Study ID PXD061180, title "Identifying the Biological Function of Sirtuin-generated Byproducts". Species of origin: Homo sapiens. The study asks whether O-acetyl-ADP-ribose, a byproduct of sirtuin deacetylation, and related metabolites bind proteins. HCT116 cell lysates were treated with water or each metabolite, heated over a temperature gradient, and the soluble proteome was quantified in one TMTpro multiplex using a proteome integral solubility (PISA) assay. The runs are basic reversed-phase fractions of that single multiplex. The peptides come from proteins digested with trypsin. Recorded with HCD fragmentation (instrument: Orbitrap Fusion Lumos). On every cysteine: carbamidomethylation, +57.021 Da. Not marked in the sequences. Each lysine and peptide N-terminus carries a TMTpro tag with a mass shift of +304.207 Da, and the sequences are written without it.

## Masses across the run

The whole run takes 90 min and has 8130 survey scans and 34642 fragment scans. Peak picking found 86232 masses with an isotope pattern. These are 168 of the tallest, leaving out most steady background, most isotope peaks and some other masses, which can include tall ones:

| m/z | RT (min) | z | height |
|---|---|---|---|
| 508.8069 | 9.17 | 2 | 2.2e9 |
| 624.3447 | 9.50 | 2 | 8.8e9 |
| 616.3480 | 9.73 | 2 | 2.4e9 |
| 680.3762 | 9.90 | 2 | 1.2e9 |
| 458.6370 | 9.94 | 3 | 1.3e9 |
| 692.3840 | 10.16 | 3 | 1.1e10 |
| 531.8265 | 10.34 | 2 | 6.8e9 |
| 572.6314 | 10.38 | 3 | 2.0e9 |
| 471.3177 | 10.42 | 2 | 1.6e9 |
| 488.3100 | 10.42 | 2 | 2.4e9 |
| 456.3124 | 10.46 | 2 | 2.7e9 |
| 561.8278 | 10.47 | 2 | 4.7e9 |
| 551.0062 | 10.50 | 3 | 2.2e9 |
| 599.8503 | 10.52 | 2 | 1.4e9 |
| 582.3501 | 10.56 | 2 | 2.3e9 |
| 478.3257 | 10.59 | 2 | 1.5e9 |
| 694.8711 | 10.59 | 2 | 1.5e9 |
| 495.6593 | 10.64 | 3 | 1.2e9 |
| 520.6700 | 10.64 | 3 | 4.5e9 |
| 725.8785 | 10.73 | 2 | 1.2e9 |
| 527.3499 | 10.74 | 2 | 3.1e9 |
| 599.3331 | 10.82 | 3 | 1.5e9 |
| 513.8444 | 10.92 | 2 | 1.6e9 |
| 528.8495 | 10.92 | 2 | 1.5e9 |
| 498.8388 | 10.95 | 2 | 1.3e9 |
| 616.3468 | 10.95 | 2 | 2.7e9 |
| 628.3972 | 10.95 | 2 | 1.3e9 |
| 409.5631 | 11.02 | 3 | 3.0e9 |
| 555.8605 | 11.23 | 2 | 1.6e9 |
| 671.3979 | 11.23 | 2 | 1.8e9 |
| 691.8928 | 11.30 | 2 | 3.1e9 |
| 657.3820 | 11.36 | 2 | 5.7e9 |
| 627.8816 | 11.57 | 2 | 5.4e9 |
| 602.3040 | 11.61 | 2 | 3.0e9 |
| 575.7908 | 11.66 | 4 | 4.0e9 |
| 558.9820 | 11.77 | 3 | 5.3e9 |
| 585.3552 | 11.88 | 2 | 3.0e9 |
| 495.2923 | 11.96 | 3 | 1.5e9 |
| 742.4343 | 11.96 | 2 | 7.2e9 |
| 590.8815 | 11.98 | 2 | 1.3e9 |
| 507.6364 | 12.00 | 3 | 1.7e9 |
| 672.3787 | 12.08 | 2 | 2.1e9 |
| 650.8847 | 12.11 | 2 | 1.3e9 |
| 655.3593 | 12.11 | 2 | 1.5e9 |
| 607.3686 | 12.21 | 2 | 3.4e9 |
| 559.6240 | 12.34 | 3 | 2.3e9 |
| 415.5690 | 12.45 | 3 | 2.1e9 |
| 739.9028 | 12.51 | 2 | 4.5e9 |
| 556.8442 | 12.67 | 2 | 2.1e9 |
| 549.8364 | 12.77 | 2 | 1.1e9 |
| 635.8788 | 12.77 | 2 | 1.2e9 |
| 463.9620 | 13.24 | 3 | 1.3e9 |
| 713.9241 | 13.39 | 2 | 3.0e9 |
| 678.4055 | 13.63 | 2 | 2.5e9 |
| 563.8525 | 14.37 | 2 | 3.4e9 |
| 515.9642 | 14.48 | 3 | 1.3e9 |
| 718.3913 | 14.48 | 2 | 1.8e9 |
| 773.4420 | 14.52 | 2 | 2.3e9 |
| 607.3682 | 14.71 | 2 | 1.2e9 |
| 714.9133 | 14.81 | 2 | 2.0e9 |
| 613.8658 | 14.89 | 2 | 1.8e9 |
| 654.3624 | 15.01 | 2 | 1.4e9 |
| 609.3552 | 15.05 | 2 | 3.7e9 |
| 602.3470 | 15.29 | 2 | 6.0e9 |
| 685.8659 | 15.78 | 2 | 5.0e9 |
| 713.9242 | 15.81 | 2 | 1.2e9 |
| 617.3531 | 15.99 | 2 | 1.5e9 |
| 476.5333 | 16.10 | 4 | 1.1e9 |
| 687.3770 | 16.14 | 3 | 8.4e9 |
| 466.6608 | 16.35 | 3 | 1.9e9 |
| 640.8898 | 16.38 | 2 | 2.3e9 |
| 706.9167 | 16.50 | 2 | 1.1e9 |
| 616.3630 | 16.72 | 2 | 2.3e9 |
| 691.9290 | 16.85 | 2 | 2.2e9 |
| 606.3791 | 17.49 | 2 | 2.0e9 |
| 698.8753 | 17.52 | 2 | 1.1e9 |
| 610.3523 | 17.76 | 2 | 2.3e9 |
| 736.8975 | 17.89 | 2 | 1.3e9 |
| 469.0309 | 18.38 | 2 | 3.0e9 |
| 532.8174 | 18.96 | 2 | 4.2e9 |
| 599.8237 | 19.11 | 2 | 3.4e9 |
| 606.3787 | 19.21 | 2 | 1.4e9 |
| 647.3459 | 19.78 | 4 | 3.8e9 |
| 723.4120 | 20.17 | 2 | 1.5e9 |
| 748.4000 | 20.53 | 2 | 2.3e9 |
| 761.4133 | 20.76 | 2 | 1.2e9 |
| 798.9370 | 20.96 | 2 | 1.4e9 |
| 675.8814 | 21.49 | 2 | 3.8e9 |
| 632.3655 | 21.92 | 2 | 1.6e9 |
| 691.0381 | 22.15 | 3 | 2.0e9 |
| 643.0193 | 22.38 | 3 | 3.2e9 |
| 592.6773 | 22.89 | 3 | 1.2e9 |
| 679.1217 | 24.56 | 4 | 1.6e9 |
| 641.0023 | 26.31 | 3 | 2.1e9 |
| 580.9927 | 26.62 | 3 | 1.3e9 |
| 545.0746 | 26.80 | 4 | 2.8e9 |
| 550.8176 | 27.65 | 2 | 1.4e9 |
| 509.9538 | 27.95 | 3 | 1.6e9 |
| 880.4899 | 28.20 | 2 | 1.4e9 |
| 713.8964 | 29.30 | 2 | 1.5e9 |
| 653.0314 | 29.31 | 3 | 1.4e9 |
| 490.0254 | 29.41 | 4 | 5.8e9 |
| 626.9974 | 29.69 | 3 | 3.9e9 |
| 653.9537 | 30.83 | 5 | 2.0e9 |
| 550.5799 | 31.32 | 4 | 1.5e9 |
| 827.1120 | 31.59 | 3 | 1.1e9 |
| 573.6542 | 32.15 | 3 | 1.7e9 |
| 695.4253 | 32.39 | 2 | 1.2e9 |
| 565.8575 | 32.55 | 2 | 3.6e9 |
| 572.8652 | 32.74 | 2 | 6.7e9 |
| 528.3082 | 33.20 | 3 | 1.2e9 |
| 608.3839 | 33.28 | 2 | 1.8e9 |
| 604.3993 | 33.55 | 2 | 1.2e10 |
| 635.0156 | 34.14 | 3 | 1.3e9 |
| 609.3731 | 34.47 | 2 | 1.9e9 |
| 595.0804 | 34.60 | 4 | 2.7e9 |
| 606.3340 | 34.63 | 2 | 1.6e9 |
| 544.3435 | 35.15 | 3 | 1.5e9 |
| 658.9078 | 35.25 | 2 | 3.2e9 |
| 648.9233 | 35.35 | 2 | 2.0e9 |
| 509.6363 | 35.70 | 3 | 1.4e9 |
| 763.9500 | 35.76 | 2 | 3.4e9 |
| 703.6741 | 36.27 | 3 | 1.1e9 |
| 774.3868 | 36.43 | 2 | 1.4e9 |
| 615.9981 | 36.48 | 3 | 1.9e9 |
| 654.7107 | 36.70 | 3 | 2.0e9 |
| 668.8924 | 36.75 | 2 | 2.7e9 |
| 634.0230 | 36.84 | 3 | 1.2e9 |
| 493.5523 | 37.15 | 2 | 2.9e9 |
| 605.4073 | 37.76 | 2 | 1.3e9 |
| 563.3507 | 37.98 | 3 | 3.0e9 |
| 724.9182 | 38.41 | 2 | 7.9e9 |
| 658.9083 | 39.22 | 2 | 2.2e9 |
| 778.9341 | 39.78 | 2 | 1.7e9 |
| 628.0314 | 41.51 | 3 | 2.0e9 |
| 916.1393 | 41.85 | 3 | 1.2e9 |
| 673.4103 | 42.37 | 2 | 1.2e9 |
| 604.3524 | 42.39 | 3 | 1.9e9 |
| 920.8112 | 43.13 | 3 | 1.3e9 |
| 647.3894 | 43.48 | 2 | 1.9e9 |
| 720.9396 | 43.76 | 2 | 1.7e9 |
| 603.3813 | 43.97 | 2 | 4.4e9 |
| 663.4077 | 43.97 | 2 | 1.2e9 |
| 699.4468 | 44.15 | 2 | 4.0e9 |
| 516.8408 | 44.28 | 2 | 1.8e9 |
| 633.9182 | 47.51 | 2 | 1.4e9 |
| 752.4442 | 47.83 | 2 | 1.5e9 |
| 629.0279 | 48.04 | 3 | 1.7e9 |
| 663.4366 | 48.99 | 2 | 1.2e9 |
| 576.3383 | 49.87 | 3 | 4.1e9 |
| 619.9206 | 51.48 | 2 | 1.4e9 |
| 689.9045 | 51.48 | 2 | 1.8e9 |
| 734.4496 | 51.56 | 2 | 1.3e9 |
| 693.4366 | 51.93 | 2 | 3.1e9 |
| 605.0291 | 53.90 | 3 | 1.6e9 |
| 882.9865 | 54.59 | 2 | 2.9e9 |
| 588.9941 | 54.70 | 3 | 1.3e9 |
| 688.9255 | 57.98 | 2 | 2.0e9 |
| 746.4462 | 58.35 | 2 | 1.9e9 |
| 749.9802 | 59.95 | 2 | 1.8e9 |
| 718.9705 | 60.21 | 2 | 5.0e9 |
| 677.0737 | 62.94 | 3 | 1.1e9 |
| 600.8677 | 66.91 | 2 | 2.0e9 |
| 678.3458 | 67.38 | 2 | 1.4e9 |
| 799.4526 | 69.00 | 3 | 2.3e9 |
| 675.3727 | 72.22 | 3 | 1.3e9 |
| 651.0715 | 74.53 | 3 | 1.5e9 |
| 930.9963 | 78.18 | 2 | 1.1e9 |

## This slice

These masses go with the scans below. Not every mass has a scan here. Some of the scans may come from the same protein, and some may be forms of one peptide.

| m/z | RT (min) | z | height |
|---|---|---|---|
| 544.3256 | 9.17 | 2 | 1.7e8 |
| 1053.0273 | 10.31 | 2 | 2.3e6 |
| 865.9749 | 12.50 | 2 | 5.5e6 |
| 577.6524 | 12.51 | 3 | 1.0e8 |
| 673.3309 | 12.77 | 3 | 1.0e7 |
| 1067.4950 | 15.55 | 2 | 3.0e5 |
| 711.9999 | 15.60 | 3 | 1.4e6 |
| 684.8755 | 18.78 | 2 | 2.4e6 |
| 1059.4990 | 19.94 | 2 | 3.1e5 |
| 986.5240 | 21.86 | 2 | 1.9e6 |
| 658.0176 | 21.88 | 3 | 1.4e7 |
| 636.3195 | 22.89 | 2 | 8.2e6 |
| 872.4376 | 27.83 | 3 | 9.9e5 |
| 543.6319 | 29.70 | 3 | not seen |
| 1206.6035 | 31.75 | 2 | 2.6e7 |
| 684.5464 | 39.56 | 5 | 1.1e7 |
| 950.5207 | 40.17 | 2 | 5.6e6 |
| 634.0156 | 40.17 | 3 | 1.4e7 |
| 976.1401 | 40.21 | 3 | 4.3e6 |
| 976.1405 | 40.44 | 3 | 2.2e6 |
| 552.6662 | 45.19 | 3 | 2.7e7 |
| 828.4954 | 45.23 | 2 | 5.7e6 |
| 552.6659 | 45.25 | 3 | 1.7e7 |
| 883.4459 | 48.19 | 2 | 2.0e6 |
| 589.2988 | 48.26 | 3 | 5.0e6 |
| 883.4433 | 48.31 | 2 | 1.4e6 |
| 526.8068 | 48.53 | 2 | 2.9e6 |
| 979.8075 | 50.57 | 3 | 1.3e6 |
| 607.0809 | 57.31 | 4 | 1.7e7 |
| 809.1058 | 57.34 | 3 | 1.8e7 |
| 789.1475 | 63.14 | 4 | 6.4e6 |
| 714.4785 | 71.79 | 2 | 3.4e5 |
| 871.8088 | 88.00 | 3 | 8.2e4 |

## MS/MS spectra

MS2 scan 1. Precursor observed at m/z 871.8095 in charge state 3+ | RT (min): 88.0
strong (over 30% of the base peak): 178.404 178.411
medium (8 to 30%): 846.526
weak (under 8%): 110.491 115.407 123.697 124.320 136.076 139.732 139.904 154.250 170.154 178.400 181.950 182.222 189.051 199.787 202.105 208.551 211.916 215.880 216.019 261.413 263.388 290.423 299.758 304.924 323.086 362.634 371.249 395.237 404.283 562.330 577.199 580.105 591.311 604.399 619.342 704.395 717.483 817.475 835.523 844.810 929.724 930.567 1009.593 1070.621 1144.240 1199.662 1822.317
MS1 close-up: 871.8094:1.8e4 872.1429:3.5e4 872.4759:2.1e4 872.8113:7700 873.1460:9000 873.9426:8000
Fragment matches: 846.526 = b5; 604.399 = b3; 136.076 = immonium Y; 717.483 = b4; 1199.662 = y11-CH4SO; 817.475 = y7; 1070.621 = y10-CH4SO; 591.311 = y5; 930.567 = y8; 404.283 = b1; 1009.593 = b6; 704.395 = y6
Interpretation: VSLLEYNNIEGM(ox)ILLSELSR
Conf.: 90%
Could also be: none in contention

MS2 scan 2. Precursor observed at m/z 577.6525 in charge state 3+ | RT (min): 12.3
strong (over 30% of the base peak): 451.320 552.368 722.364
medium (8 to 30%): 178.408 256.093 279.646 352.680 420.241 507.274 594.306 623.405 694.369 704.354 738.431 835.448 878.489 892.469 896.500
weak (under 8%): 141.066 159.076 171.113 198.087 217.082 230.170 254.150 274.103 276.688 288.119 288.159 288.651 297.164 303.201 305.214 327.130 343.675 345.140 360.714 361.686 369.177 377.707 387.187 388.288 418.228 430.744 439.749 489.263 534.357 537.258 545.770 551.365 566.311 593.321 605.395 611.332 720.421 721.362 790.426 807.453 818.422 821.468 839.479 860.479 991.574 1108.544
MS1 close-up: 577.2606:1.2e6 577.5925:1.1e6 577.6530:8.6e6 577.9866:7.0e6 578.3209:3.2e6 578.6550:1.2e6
Fragment matches: 722.364 = b4; 552.368 = y2; 451.320 = y1; 623.405 = y3; 594.306 = b3; 835.448 = b5; 738.431 = y4; 507.274 = b2; 878.489 = y6-H2O; 694.369 = a4; 892.469 = b6; 704.354 = b4-H2O; 256.093 = int GTD-H2O; 420.241 = b1; 896.500 = y6; 605.395 = y3-H2O; 305.214 = tag ion; 439.749 = y6-H2O++; 807.453 = a5; 839.479 = y5; 217.082 = int TD; 720.421 = y4-H2O; 159.076 = int GT; 387.187 = int LGTD; 276.688 = y2++; 489.263 = b2-H2O; 274.103 = int GTD; 534.357 = y2-H2O; 141.066 = int GT-H2O; 360.714 = y4-H2O++; 566.311 = a3; 818.422 = b5-NH3; 171.113 = int LG; 821.468 = y5-H2O; 303.201 = y3-H2O++; 1108.544 = b8; 288.119 = int TDA; 991.574 = y7-H2O; 345.140 = int GTDA
Interpretation: DSSQLGTDATK
Conf.: 99%
Could also be: none in contention

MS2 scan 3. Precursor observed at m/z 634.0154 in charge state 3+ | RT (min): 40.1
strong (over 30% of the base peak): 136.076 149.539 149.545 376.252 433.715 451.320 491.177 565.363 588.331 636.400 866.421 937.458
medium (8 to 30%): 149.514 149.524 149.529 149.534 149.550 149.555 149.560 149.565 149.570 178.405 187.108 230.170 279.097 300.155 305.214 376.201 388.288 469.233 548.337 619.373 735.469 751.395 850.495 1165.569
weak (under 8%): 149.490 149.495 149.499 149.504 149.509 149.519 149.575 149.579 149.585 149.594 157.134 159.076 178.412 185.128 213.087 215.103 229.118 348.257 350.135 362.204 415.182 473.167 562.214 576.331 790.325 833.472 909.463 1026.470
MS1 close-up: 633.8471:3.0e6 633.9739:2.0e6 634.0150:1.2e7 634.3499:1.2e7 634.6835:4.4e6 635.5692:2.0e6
Fragment matches: 376.252 = b1; 588.331 = b3; 866.421 = b5; 636.400 = y3; 565.363 = y2; 937.458 = b6; 451.320 = y1; 136.076 = immonium Y; 491.177 = int PDYD; 1165.569 = b8; 279.097 = int DY; 751.395 = b4; 850.495 = y5; 305.214 = tag ion; 300.155 = int DAL; 735.469 = y4; 187.108 = int DV-CO; 619.373 = y3-NH3; 548.337 = y2-NH3; 229.118 = int LD; 157.134 = int AL-CO; 348.257 = a1; 562.214 = int PDYDA; 415.182 = int DALD; 213.087 = int PD; 185.128 = int AL; 215.103 = int DV; 833.472 = y5-NH3; 909.463 = a6; 350.135 = int YDA
Interpretation: APDYDALDVANK
Conf.: 99%
Could also be: none in contention

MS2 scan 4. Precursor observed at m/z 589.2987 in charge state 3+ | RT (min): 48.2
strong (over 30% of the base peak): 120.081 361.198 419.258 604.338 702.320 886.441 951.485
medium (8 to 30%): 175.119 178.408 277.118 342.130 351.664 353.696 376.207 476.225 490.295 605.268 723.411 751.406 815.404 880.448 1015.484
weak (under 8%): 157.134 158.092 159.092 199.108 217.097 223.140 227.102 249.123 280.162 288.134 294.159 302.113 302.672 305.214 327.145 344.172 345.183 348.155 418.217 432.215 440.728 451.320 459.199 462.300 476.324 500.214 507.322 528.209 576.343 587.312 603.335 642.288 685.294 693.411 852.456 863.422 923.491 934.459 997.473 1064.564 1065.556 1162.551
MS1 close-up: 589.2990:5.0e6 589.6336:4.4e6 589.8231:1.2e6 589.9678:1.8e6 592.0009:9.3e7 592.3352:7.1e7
Fragment matches: 702.320 = y5; 604.338 = b3; 361.198 = y2; 120.081 = immonium F; 886.441 = y7; 419.258 = b1; 951.485 = b6; 751.406 = b4; 490.295 = b2; 880.448 = b5; 351.664 = y5++; 815.404 = y6; 342.130 = int PED; 277.118 = int FE; 605.268 = y4; 476.225 = y3; 175.119 = y1; 1015.484 = y8; 723.411 = a4; 685.294 = y5-NH3; 934.459 = b6-NH3; 159.092 = immonium W; 863.422 = b5-NH3; 576.343 = a3; 344.172 = y2-NH3; 199.108 = int PE-CO; 305.214 = tag ion; 227.102 = int PE; 923.491 = a6; 462.300 = a2; 348.155 = int FEA; 249.123 = int FE-CO; 587.312 = b3-NH3; 997.473 = y8-H2O; 1162.551 = y9; 852.456 = a5; 1064.564 = b7; 459.199 = y3-NH3; 158.092 = y1-NH3; 302.113 = int DW; 528.209 = int PEDW
Interpretation: NANFEALPEDWR
Conf.: 99%
Could also be: none in contention

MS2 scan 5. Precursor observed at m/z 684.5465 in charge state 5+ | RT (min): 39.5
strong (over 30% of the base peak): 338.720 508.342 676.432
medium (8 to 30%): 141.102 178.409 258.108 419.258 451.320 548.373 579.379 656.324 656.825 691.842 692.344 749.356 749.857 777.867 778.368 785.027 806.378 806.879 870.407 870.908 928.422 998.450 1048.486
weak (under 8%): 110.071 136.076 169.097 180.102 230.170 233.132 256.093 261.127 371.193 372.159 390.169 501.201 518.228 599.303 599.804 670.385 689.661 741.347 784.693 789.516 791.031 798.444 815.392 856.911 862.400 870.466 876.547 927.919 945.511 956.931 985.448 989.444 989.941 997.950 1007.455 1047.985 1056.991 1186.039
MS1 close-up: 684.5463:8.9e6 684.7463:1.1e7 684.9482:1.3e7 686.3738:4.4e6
Fragment matches: 676.432 = y4; 338.720 = y4++; 508.342 = y2; 579.379 = y3; 692.344 = b11++ isotope; 419.258 = b2; 691.842 = b11++; 870.908 = b15++ isotope; 656.825 = b10++ isotope; 778.368 = b13++ isotope; 998.450 = b18-NH3++ isotope; 451.320 = y1; 806.879 = b14++ isotope; 749.857 = b12++ isotope; 749.356 = b12++; 870.407 = b15++; 258.108 = int QE; 777.867 = b13++; 806.378 = b14++; 656.324 = b10++; 141.102 = int PA-CO; 599.804 = b9++ isotope; 945.511 = b7; 798.444 = b6; 789.516 = y5; 599.303 = b9++; 169.097 = int PA; 261.127 = int IM(ox); 518.228 = int QEIM(ox); 997.950 = b18-NH3++; 372.159 = int EIM(ox)-H2O; 233.132 = int IM(ox)-CO; 110.071 = immonium H; 390.169 = int EIM(ox); 371.193 = int QEI; 670.385 = b5
Interpretation: GGPPGQFHDNAN(deam)GGQNGTVQEIM(ox)IPAGK as its M+2 isotope
Conf.: 85%
Could also be: none in contention

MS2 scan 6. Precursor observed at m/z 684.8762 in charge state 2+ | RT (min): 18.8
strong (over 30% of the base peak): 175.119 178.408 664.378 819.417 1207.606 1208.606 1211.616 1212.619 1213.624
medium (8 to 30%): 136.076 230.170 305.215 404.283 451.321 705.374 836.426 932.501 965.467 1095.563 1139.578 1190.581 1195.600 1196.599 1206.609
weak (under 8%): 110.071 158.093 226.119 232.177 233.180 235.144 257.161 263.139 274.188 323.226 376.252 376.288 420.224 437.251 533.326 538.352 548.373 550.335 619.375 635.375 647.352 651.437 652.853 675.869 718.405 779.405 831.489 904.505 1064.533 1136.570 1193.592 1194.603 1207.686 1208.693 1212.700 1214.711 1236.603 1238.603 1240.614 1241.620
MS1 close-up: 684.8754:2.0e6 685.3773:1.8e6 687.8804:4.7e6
Fragment matches: 664.378 = y5; 175.119 = y1; 819.417 = b5; 932.501 = b6; 836.426 = y7; 705.374 = b4; 404.283 = b1; 965.467 = y8; 136.076 = immonium Y; 1095.563 = b7; 305.215 = tag ion; 533.326 = b2; 257.161 = y2-NH3; 647.352 = y5-NH3; 420.224 = y3-NH3; 376.288 = a1; 550.335 = y4; 904.505 = a6; 437.251 = y3; 274.188 = y2; 675.869 = precursor-H2O++; 779.405 = y6; 158.093 = y1-NH3
Interpretation: VEGDNIYVR
Conf.: 99%
Could also be: none in contention

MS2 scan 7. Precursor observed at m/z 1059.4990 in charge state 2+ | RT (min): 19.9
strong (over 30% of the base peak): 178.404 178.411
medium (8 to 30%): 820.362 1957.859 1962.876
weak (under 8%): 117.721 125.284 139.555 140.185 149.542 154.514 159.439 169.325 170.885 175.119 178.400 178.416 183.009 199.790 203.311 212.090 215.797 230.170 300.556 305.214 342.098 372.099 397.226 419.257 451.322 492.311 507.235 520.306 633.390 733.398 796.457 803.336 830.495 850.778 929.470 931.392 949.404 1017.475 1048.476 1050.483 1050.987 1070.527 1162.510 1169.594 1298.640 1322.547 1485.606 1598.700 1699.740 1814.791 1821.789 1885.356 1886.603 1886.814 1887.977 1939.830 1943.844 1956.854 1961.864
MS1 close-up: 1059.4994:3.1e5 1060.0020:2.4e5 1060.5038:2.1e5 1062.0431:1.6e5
Fragment matches: 820.362 = y7; 1485.606 = y12; 1298.640 = b8; 1050.987 = precursor-NH3++; 520.306 = b2; 633.390 = b3; 507.235 = y4; 949.404 = y8; 1322.547 = y11; 1169.594 = b7; 419.257 = b1; 796.457 = b4; 1048.476 = y9; 1070.527 = b6; 1699.740 = y14; 1598.700 = y13; 175.119 = y1; 803.336 = y7-NH3; 305.214 = tag ion; 1162.510 = y10; 931.392 = y8-H2O; 492.311 = a2
Interpretation: NTIYCNVEPSESNMR
Conf.: 99%
Could also be: none in contention

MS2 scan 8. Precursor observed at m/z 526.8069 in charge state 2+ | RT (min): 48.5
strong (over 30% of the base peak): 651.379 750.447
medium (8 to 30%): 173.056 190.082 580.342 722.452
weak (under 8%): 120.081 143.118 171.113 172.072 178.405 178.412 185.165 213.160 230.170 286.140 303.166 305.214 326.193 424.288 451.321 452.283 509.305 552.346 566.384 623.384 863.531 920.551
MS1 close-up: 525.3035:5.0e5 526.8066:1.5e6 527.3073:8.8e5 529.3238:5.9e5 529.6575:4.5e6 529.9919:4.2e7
Fragment matches: 750.447 = b4; 580.342 = b2; 173.056 = y2-NH3; 190.082 = y2; 722.452 = a4; 452.283 = b1; 863.531 = b5; 303.166 = y3; 552.346 = a2; 171.113 = int GL; 920.551 = b6; 120.081 = immonium F; 305.214 = tag ion; 424.288 = a1; 286.140 = y3-NH3; 143.118 = int GL-CO; 172.072 = y2-H2O
Interpretation: FQGLLGN
Conf.: 75%
Could also be: none in contention

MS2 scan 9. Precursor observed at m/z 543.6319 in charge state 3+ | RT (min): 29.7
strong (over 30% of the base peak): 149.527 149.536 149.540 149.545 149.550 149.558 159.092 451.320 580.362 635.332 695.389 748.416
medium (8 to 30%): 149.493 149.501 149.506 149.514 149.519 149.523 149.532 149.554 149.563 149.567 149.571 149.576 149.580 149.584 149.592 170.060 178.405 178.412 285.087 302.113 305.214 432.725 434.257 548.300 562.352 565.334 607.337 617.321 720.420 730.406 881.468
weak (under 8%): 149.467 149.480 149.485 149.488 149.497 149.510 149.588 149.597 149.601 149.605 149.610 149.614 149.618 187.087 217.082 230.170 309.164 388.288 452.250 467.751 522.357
Fragment matches: 635.332 = b3; 159.092 = immonium W; 451.320 = y1; 695.389 = y3; 580.362 = y2; 748.416 = b4; 617.321 = b3-H2O; 881.468 = y4; 548.300 = b2; 720.420 = a4; 607.337 = a3; 434.257 = b1; 305.214 = tag ion; 562.352 = y2-H2O; 730.406 = b4-H2O; 432.725 = y4-NH3++
Interpretation: ENSIWDEK
Conf.: 99%
Could also be: none in contention

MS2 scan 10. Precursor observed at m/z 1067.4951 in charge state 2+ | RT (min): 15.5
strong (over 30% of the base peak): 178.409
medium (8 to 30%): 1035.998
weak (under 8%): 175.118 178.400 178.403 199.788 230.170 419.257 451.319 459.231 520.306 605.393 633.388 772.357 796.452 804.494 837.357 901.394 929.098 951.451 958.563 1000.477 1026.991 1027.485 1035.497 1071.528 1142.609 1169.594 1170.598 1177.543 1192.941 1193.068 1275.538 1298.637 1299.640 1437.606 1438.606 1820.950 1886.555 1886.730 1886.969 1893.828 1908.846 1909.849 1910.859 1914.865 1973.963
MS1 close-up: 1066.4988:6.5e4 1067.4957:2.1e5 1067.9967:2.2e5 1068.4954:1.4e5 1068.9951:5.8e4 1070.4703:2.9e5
Relative to scan 7, this peptide measures about 15.99 Da heavier. Shared peaks include that scan's b1, b2, b3, b4, b7, b8 and y1.
Fragment matches: 772.357 = y7-CH4SO; 419.257 = b1; 520.306 = b2; 633.388 = b3; 1298.637 = b8; 1035.497 = precursor-CH4SO++; 796.452 = b4; 605.393 = a3; 459.231 = y4-CH4SO; 1170.598 = b7 isotope; 1437.606 = y12-CH4SO; 1169.594 = b7; 175.118 = y1
Interpretation: NTIYCNVEPSESNM(ox)R
Conf.: 90%
Could also be: none in contention

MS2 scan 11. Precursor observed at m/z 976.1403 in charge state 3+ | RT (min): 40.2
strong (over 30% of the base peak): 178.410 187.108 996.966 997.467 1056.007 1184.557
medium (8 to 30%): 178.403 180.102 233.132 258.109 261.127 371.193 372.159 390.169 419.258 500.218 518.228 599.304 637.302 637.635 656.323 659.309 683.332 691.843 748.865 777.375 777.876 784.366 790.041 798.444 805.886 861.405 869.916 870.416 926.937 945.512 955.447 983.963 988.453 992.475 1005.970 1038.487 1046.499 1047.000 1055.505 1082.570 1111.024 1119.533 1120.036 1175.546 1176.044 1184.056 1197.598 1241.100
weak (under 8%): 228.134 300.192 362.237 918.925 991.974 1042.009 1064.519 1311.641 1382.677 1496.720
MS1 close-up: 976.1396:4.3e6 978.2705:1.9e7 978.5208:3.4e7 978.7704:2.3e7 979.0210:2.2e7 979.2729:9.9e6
Fragment matches: 187.108 = y2; 997.467 = b18-NH3++; 1184.557 = b21++ isotope; 996.966 = b18-H2O++; 1056.007 = b19++ isotope; 1047.000 = b19-NH3++; 870.416 = b15++ isotope; 1005.970 = b18++; 1120.036 = b20++ isotope; 869.916 = b15++; 748.865 = b12++; 1055.505 = b19++; 926.937 = b16++; 805.886 = b14++; 419.258 = b2; 1176.044 = b21-NH3++ isotope; 691.843 = b11++; 945.512 = b7; 955.447 = b17++; 258.109 = int QE; 1184.056 = b21++; 798.444 = b6; 656.323 = b10++; 233.132 = int IM(ox)-CO; 261.127 = int IM(ox); 1197.598 = b9; 1046.499 = b19-H2O++; 1119.533 = b20++; 518.228 = int QEIM(ox); 777.876 = b13++ isotope; 777.375 = b13++; 1082.570 = b8; 1111.024 = b20-NH3++; 861.405 = b15-NH3++; 371.193 = int QEI; 683.332 = b11-NH3++; 599.304 = b9++; 1175.546 = b21-NH3++; 390.169 = int EIM(ox); 372.159 = int EIM(ox)-H2O; 300.192 = y3; 1496.720 = b12; 362.237 = b1; 1382.677 = b11; 228.134 = int VQ; 1311.641 = b10
Interpretation: GGPPGQFHDNANGGQNGTVQEIM(ox)IPA
Conf.: 99%
Could also be: none in contention

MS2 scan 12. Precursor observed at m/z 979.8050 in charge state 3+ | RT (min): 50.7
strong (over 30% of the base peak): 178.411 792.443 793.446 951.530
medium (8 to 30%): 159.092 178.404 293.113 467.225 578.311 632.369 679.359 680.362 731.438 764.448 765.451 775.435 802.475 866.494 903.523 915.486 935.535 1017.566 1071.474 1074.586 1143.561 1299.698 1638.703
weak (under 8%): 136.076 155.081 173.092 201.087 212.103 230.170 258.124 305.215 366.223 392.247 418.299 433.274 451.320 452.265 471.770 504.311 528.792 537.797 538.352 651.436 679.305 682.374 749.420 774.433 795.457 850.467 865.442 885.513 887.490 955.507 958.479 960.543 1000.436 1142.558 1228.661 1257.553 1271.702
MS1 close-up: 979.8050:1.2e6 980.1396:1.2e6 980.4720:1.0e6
Fragment matches: 1299.698 = b12; 1074.586 = b9; 802.475 = b5; 731.438 = b4; 632.369 = b3; 159.092 = immonium W; 903.523 = b6; 1017.566 = b8; 1638.703 = y15; 467.225 = int PPGSQ; 293.113 = y2-H2O; 1228.661 = b11; 1271.702 = a12; 960.543 = b7; 433.274 = b1; 305.215 = tag ion; 885.513 = b6-H2O; 212.103 = int GGP; 504.311 = b2; 136.076 = immonium Y
Interpretation: QAQVATGGGPGAPPGSQPDYSAAWAEY
Conf.: 90%
Could also be: none in contention

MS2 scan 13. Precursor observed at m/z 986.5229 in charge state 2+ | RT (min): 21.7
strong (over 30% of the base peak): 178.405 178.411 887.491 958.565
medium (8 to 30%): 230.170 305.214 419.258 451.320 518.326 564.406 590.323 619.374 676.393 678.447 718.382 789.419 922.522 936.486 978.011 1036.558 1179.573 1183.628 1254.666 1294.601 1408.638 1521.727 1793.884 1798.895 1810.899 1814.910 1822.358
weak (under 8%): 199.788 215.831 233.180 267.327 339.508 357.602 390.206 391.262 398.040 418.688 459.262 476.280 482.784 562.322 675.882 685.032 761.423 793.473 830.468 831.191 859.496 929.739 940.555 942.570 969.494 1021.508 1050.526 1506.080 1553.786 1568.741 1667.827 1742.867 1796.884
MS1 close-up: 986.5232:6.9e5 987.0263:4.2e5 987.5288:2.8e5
Fragment matches: 451.320 = y1; 978.011 = precursor-NH3++; 419.258 = b1; 678.447 = y3; 789.419 = b5; 1294.601 = b9; 718.382 = b4; 1036.558 = y6; 936.486 = b6; 1183.628 = y7; 564.406 = y2; 590.323 = b3; 922.522 = y5; 1408.638 = b10; 1521.727 = b11; 305.214 = tag ion; 1179.573 = b8; 1254.666 = y8; 1050.526 = b7; 1553.786 = y11; 761.423 = a5; 476.280 = b2; 391.262 = a1; 793.473 = y4; 562.322 = a3
Interpretation: NGNQAFNEDNLK
Conf.: 99%
Could also be: none in contention

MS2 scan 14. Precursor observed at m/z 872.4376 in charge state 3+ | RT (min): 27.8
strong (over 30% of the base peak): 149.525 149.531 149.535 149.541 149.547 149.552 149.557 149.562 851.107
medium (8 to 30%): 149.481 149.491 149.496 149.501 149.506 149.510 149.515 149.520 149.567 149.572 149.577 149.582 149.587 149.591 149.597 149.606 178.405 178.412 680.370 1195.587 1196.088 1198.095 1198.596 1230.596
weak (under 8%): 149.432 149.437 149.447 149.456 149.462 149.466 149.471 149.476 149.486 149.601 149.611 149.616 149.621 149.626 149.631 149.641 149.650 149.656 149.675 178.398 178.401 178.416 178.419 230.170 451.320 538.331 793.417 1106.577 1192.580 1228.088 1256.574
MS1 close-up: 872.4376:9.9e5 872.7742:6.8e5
Fragment matches: 851.107 = precursor-CH4SO+++; 680.370 = y8++; 1192.580 = b8-CH4SO; 538.331 = a2; 451.320 = y1; 793.417 = y10++; 1256.574 = b8; 1106.577 = y6
Interpretation: NFM(ox)ESTPEPRPNEWEK
Conf.: 90%
Could also be: none in contention

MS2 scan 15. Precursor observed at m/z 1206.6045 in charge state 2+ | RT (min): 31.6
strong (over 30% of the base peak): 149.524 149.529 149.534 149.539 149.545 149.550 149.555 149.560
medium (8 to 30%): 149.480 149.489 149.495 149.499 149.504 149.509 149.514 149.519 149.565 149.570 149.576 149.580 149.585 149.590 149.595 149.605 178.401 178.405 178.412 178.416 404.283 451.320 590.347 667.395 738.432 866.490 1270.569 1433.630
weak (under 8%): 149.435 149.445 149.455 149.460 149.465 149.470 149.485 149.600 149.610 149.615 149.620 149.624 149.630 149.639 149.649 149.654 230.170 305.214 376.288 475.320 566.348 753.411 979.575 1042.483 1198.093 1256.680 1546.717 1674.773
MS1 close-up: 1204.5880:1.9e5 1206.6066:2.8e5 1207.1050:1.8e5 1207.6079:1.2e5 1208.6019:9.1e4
Fragment matches: 451.320 = y1; 590.347 = b3; 404.283 = b1; 738.432 = y4; 667.395 = y3; 866.490 = y5; 1270.569 = b8; 1433.630 = b9; 1198.093 = precursor-NH3++; 1042.483 = b6; 305.214 = tag ion; 1546.717 = b10; 979.575 = y6; 475.320 = b2; 566.348 = y2; 1674.773 = b11; 753.411 = b4; 1256.680 = y8; 376.288 = a1
Interpretation: VADYCENNYIQATDK
Conf.: 99%
Could also be: none in contention

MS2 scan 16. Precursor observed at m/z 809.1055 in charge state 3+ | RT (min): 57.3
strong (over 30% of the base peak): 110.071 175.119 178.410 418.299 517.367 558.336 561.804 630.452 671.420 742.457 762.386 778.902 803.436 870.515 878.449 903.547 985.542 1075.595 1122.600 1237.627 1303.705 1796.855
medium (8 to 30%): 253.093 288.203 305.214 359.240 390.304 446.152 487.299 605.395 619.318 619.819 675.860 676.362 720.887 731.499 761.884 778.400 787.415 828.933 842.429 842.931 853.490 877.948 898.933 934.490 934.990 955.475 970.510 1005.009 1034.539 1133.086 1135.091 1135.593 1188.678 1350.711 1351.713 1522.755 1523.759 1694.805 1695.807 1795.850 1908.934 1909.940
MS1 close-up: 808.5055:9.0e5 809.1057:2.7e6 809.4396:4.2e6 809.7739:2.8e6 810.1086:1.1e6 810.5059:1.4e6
Fragment matches: 985.542 = y9; 870.515 = y8; 1075.595 = b8; 517.367 = b2; 630.452 = b3; 418.299 = b1; 1122.600 = y10; 742.457 = y7; 110.071 = immonium H; 561.804 = y10++; 558.336 = y5; 1237.627 = y11; 1303.705 = b10; 671.420 = y6; 903.547 = b6; 175.119 = y1; 803.436 = precursor-NH3+++; 878.449 = b14++ isotope; 778.902 = b12++ isotope; 762.386 = y14++ isotope; 1796.855 = y17 isotope; 778.400 = b12++; 253.093 = int DH; 842.931 = b13++ isotope; 1695.807 = y16 isotope; 842.429 = b13++; 877.948 = b14++; 731.499 = b4; 487.299 = y4; 761.884 = y14++; 359.240 = y3; 1523.759 = y14 isotope; 853.490 = y8-NH3; 390.304 = a1; 1522.755 = y14; 1795.850 = y17; 1909.940 = y18 isotope; 934.990 = b15++ isotope; 676.362 = y12++ isotope; 1694.805 = y16; 1351.713 = y12 isotope; 619.819 = y11++ isotope; 619.318 = y11++; 675.860 = y12++; 1350.711 = y12; 1188.678 = b9; 720.887 = b11++; 305.214 = tag ion; 288.203 = y2; 934.490 = b15++; 1908.934 = y18
Interpretation: IVITGDGDIDHDQALAQAIR
Conf.: 99%
Could also be: none in contention

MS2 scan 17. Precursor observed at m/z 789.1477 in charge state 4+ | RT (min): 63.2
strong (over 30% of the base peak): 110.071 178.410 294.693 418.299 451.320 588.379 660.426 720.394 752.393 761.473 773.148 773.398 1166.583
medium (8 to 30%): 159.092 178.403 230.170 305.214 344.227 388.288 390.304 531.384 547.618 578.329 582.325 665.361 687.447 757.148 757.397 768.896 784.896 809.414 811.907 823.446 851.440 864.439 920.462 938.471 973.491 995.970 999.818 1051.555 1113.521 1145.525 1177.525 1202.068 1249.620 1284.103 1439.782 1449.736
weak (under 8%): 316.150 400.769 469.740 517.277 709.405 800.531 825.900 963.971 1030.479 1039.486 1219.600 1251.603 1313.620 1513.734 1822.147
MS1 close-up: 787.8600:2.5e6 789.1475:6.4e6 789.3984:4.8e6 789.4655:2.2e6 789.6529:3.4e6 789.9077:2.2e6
Fragment matches: 588.379 = y2; 451.320 = y1; 294.693 = y2++; 773.398 = precursor-CH4SO++++ isotope; 418.299 = b1; 752.393 = y10++; 773.148 = precursor-CH4SO++++; 110.071 = immonium H; 720.394 = y10-CH4SO++; 1166.583 = b7; 687.447 = y3; 851.440 = b4; 938.471 = b5; 665.361 = b3; 305.214 = tag ion; 920.462 = b5-H2O; 390.304 = a1; 1177.525 = b17++; 784.896 = precursor-NH3++++; 344.227 = y3++; 578.329 = b2; 159.092 = immonium W; 864.439 = y12++; 1051.555 = b6; 1249.620 = b8-CH4SO; 582.325 = y7++; 1449.736 = b10-CH4SO; 995.970 = b14++; 823.446 = a4; 1439.782 = y10-CH4SO; 547.618 = y11+++; 1313.620 = b8; 1039.486 = b15++; 1513.734 = b10; 825.900 = b11++; 1030.479 = b15-H2O++; 316.150 = int SLD; 400.769 = y4++; 800.531 = y4
Interpretation: ICSWSLDM(ox)LSHPQDSM(ox)ELVHK
Conf.: 99%
Could also be: none in contention

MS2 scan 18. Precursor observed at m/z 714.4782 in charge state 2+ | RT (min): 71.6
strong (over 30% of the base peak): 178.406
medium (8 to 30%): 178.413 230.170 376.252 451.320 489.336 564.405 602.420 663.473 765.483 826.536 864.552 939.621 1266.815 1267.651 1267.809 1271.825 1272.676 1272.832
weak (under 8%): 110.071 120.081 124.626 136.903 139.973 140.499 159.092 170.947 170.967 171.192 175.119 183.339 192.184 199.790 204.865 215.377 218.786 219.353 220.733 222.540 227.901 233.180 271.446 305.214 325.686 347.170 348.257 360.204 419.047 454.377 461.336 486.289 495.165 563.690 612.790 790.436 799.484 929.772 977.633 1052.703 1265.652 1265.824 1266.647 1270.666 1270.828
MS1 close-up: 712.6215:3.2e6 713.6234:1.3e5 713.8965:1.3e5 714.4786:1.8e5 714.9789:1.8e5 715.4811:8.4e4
Fragment matches: 451.320 = y1; 489.336 = b2; 864.552 = b5; 765.483 = b4; 602.420 = b3; 826.536 = y4; 376.252 = b1; 564.405 = y2; 663.473 = y3; 939.621 = y5; 1052.703 = y6; 977.633 = b6; 305.214 = tag ion; 348.257 = a1; 461.336 = a2
Interpretation: AIIYVIK
Conf.: 99%
Could also be: none in contention

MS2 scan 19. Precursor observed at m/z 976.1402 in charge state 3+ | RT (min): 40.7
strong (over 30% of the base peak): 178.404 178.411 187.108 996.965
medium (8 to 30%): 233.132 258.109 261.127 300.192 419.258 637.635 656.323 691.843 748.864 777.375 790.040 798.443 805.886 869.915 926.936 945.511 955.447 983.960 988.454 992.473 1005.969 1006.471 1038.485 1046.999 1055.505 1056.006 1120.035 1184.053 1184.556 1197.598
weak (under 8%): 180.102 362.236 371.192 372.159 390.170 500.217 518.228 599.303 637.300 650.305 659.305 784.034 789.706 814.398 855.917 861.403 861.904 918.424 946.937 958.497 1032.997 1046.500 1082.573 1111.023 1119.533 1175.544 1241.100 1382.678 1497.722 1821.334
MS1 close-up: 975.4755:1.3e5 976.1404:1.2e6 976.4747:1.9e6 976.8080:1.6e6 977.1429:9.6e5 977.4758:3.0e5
Same precursor as scan 11 and at about the same time. Shared peaks include that scan's b16++, b17++, b18++, b19++, b20++, b21++, y2 and y3.
Fragment matches: 187.108 = y2; 996.965 = b18-H2O++; 1184.556 = b21++ isotope; 1056.006 = b19++ isotope; 1046.999 = b19-NH3++; 1006.471 = b18++ isotope; 869.915 = b15++; 748.864 = b12++; 691.843 = b11++; 1005.969 = b18++; 926.936 = b16++; 419.258 = b2; 1184.053 = b21++; 258.109 = int QE; 945.511 = b7; 1055.505 = b19++; 798.443 = b6; 1120.035 = b20++ isotope; 805.886 = b14++; 955.447 = b17++; 261.127 = int IM(ox); 777.375 = b13++; 656.323 = b10++; 233.132 = int IM(ox)-CO; 1197.598 = b9; 300.192 = y3; 371.192 = int QEI; 1082.573 = b8; 1175.544 = b21-NH3++; 518.228 = int QEIM(ox); 1111.023 = b20-NH3++; 861.904 = b15-NH3++ isotope; 918.424 = b16-NH3++; 1046.500 = b19-H2O++; 1119.533 = b20++; 372.159 = int EIM(ox)-H2O; 946.937 = b17-NH3++; 390.170 = int EIM(ox); 1382.678 = b11; 861.403 = b15-NH3++; 599.303 = b9++; 362.236 = b1
Interpretation: GGPPGQFHDNANGGQNGTVQEIM(ox)IPA
Conf.: 99%
Could also be: none in contention

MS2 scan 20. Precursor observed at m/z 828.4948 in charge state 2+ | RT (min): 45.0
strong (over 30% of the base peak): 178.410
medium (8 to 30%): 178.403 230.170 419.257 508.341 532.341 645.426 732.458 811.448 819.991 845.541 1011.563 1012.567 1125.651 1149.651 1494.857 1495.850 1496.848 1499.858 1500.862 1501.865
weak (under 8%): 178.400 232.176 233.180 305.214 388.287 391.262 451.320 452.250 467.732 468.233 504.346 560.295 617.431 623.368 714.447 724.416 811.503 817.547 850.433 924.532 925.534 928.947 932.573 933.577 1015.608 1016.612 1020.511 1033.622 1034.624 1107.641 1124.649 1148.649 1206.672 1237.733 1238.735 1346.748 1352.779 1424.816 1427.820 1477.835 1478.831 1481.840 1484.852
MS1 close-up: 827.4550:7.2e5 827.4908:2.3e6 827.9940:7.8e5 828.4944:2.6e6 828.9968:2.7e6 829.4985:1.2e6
Fragment matches: 508.341 = y2; 532.341 = b2; 645.426 = b3; 419.257 = b1; 811.448 = y5; 1011.563 = y7; 732.458 = b4; 845.541 = b5; 504.346 = a2; 1148.649 = b8; 305.214 = tag ion; 623.368 = y3; 925.534 = y6 isotope; 924.532 = y6; 724.416 = y4; 451.320 = y1; 1124.649 = y8; 617.431 = a3; 714.447 = b4-H2O; 932.573 = b6; 817.547 = a5; 1237.733 = y9; 1034.624 = b7 isotope; 1016.612 = b7-H2O isotope; 391.262 = a1; 1015.608 = b7-H2O; 1033.622 = b7
Interpretation: NLISISTDGK
Conf.: 99%
Could also be: none in contention

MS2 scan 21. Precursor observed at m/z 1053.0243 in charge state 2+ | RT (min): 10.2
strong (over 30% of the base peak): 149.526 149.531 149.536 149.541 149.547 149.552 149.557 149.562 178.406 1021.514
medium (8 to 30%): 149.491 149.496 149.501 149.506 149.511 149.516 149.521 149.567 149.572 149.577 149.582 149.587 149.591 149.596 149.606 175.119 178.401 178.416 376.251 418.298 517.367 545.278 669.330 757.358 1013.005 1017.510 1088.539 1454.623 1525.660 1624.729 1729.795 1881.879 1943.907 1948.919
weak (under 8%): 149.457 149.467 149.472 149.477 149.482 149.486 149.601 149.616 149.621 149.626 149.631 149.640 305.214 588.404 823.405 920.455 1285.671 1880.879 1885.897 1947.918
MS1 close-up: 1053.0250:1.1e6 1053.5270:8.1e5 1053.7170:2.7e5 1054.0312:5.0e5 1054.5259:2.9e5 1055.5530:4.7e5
Fragment matches: 1088.539 = b13; 1017.510 = y11; 1729.795 = y23; 669.330 = y7; 376.251 = b1; 175.119 = y1; 920.455 = y10; 823.405 = y9; 305.214 = tag ion
Interpretation: AGGGGGAGGAGGGPPPGPPGAGDR
Conf.: 90%
Could also be: none in contention

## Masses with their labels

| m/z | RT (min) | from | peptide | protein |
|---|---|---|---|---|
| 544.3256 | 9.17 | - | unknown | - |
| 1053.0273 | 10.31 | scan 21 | AGGGGGAGGAGGGPPPGPPGAGDR | KHSRP |
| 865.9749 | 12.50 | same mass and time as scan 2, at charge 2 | DSSQLGTDATK | EPB41L2 |
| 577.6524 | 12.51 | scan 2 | DSSQLGTDATK | EPB41L2 |
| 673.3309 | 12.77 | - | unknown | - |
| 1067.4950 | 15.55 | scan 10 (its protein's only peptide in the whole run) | NTIYCNVEPSESNM(ox)R | MED12 (rests on one peptide) |
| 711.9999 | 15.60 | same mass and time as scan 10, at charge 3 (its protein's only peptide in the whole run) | NTIYCNVEPSESNM(ox)R | MED12 (rests on one peptide) |
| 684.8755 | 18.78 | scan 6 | VEGDNIYVR | EPB41L2 |
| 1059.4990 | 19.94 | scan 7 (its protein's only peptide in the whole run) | NTIYCNVEPSESNMR | MED12 (rests on one peptide) |
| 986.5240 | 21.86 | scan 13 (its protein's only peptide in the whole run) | NGNQAFNEDNLK | LAMTOR2 (rests on one peptide) |
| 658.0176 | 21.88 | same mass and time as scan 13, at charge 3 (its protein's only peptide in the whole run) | NGNQAFNEDNLK | LAMTOR2 (rests on one peptide) |
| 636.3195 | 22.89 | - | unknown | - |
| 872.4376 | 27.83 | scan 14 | NFM(ox)ESTPEPRPNEWEK | EPB41L2 |
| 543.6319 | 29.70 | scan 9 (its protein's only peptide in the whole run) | ENSIWDEK | PLCG2 (rests on one peptide) |
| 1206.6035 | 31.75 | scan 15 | VADYCENNYIQATDK | ABI1 |
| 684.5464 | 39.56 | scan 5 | GGPPGQFHDNAN(deam)GGQNGTVQEIM(ox)IPAGK as its M+2 isotope | KHSRP |
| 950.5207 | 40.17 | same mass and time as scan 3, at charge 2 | APDYDALDVANK | RPL23A |
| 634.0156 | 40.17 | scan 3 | APDYDALDVANK | RPL23A |
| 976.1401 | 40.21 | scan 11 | GGPPGQFHDNANGGQNGTVQEIM(ox)IPA | KHSRP |
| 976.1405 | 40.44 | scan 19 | GGPPGQFHDNANGGQNGTVQEIM(ox)IPA | KHSRP |
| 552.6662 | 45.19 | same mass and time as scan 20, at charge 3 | NLISISTDGK | DYNC1I2 |
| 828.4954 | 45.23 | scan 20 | NLISISTDGK | DYNC1I2 |
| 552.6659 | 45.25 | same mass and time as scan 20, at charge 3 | NLISISTDGK | DYNC1I2 |
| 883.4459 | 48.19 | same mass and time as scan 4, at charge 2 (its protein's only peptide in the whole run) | NANFEALPEDWR | FNBP4 (rests on one peptide) |
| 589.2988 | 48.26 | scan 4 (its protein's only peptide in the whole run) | NANFEALPEDWR | FNBP4 (rests on one peptide) |
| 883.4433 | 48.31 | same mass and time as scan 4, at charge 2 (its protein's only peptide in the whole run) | NANFEALPEDWR | FNBP4 (rests on one peptide) |
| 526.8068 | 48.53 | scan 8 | FQGLLGN (uncertain) | - |
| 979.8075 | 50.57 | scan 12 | QAQVATGGGPGAPPGSQPDYSAAWAEY | KHSRP |
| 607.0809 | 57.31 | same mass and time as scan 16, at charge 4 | IVITGDGDIDHDQALAQAIR | EPB41L2 |
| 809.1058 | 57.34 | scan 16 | IVITGDGDIDHDQALAQAIR | EPB41L2 |
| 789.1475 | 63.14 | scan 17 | ICSWSLDM(ox)LSHPQDSM(ox)ELVHK | DYNC1I2 |
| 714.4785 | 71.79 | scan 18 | AIIYVIK | ABI1 (or a close relative) |
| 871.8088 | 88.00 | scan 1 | VSLLEYNNIEGM(ox)ILLSELSR | EIF2S1 |

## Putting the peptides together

- Scans 2, 6, 14 and 16: 4 peptides of Band 4.1-like protein 2 (EPB41L2, O43491). These scans cover residues 14-24, 617-625, 654-669 and 958-977 of its 1005 residues.
- Scans 5, 11, 12, 19 and 21: 4 peptides of Far upstream element-binding protein 2 (KHSRP, Q92945). These scans cover residues 17-40, 217-244 and 655-681 of its 711 residues.
- Scans 15 and 18: 2 peptides of Abl interactor 1 (ABI1, Q8IZP0). These scans cover residues 29-43 and 471-477 of its 508 residues. 1 of the peptides could also come from a close relative.
- Scans 17 and 20: 2 peptides of Cytoplasmic dynein 1 intermediate chain 2 (DYNC1I2, Q13409). These scans cover residues 397-427 of its 638 residues.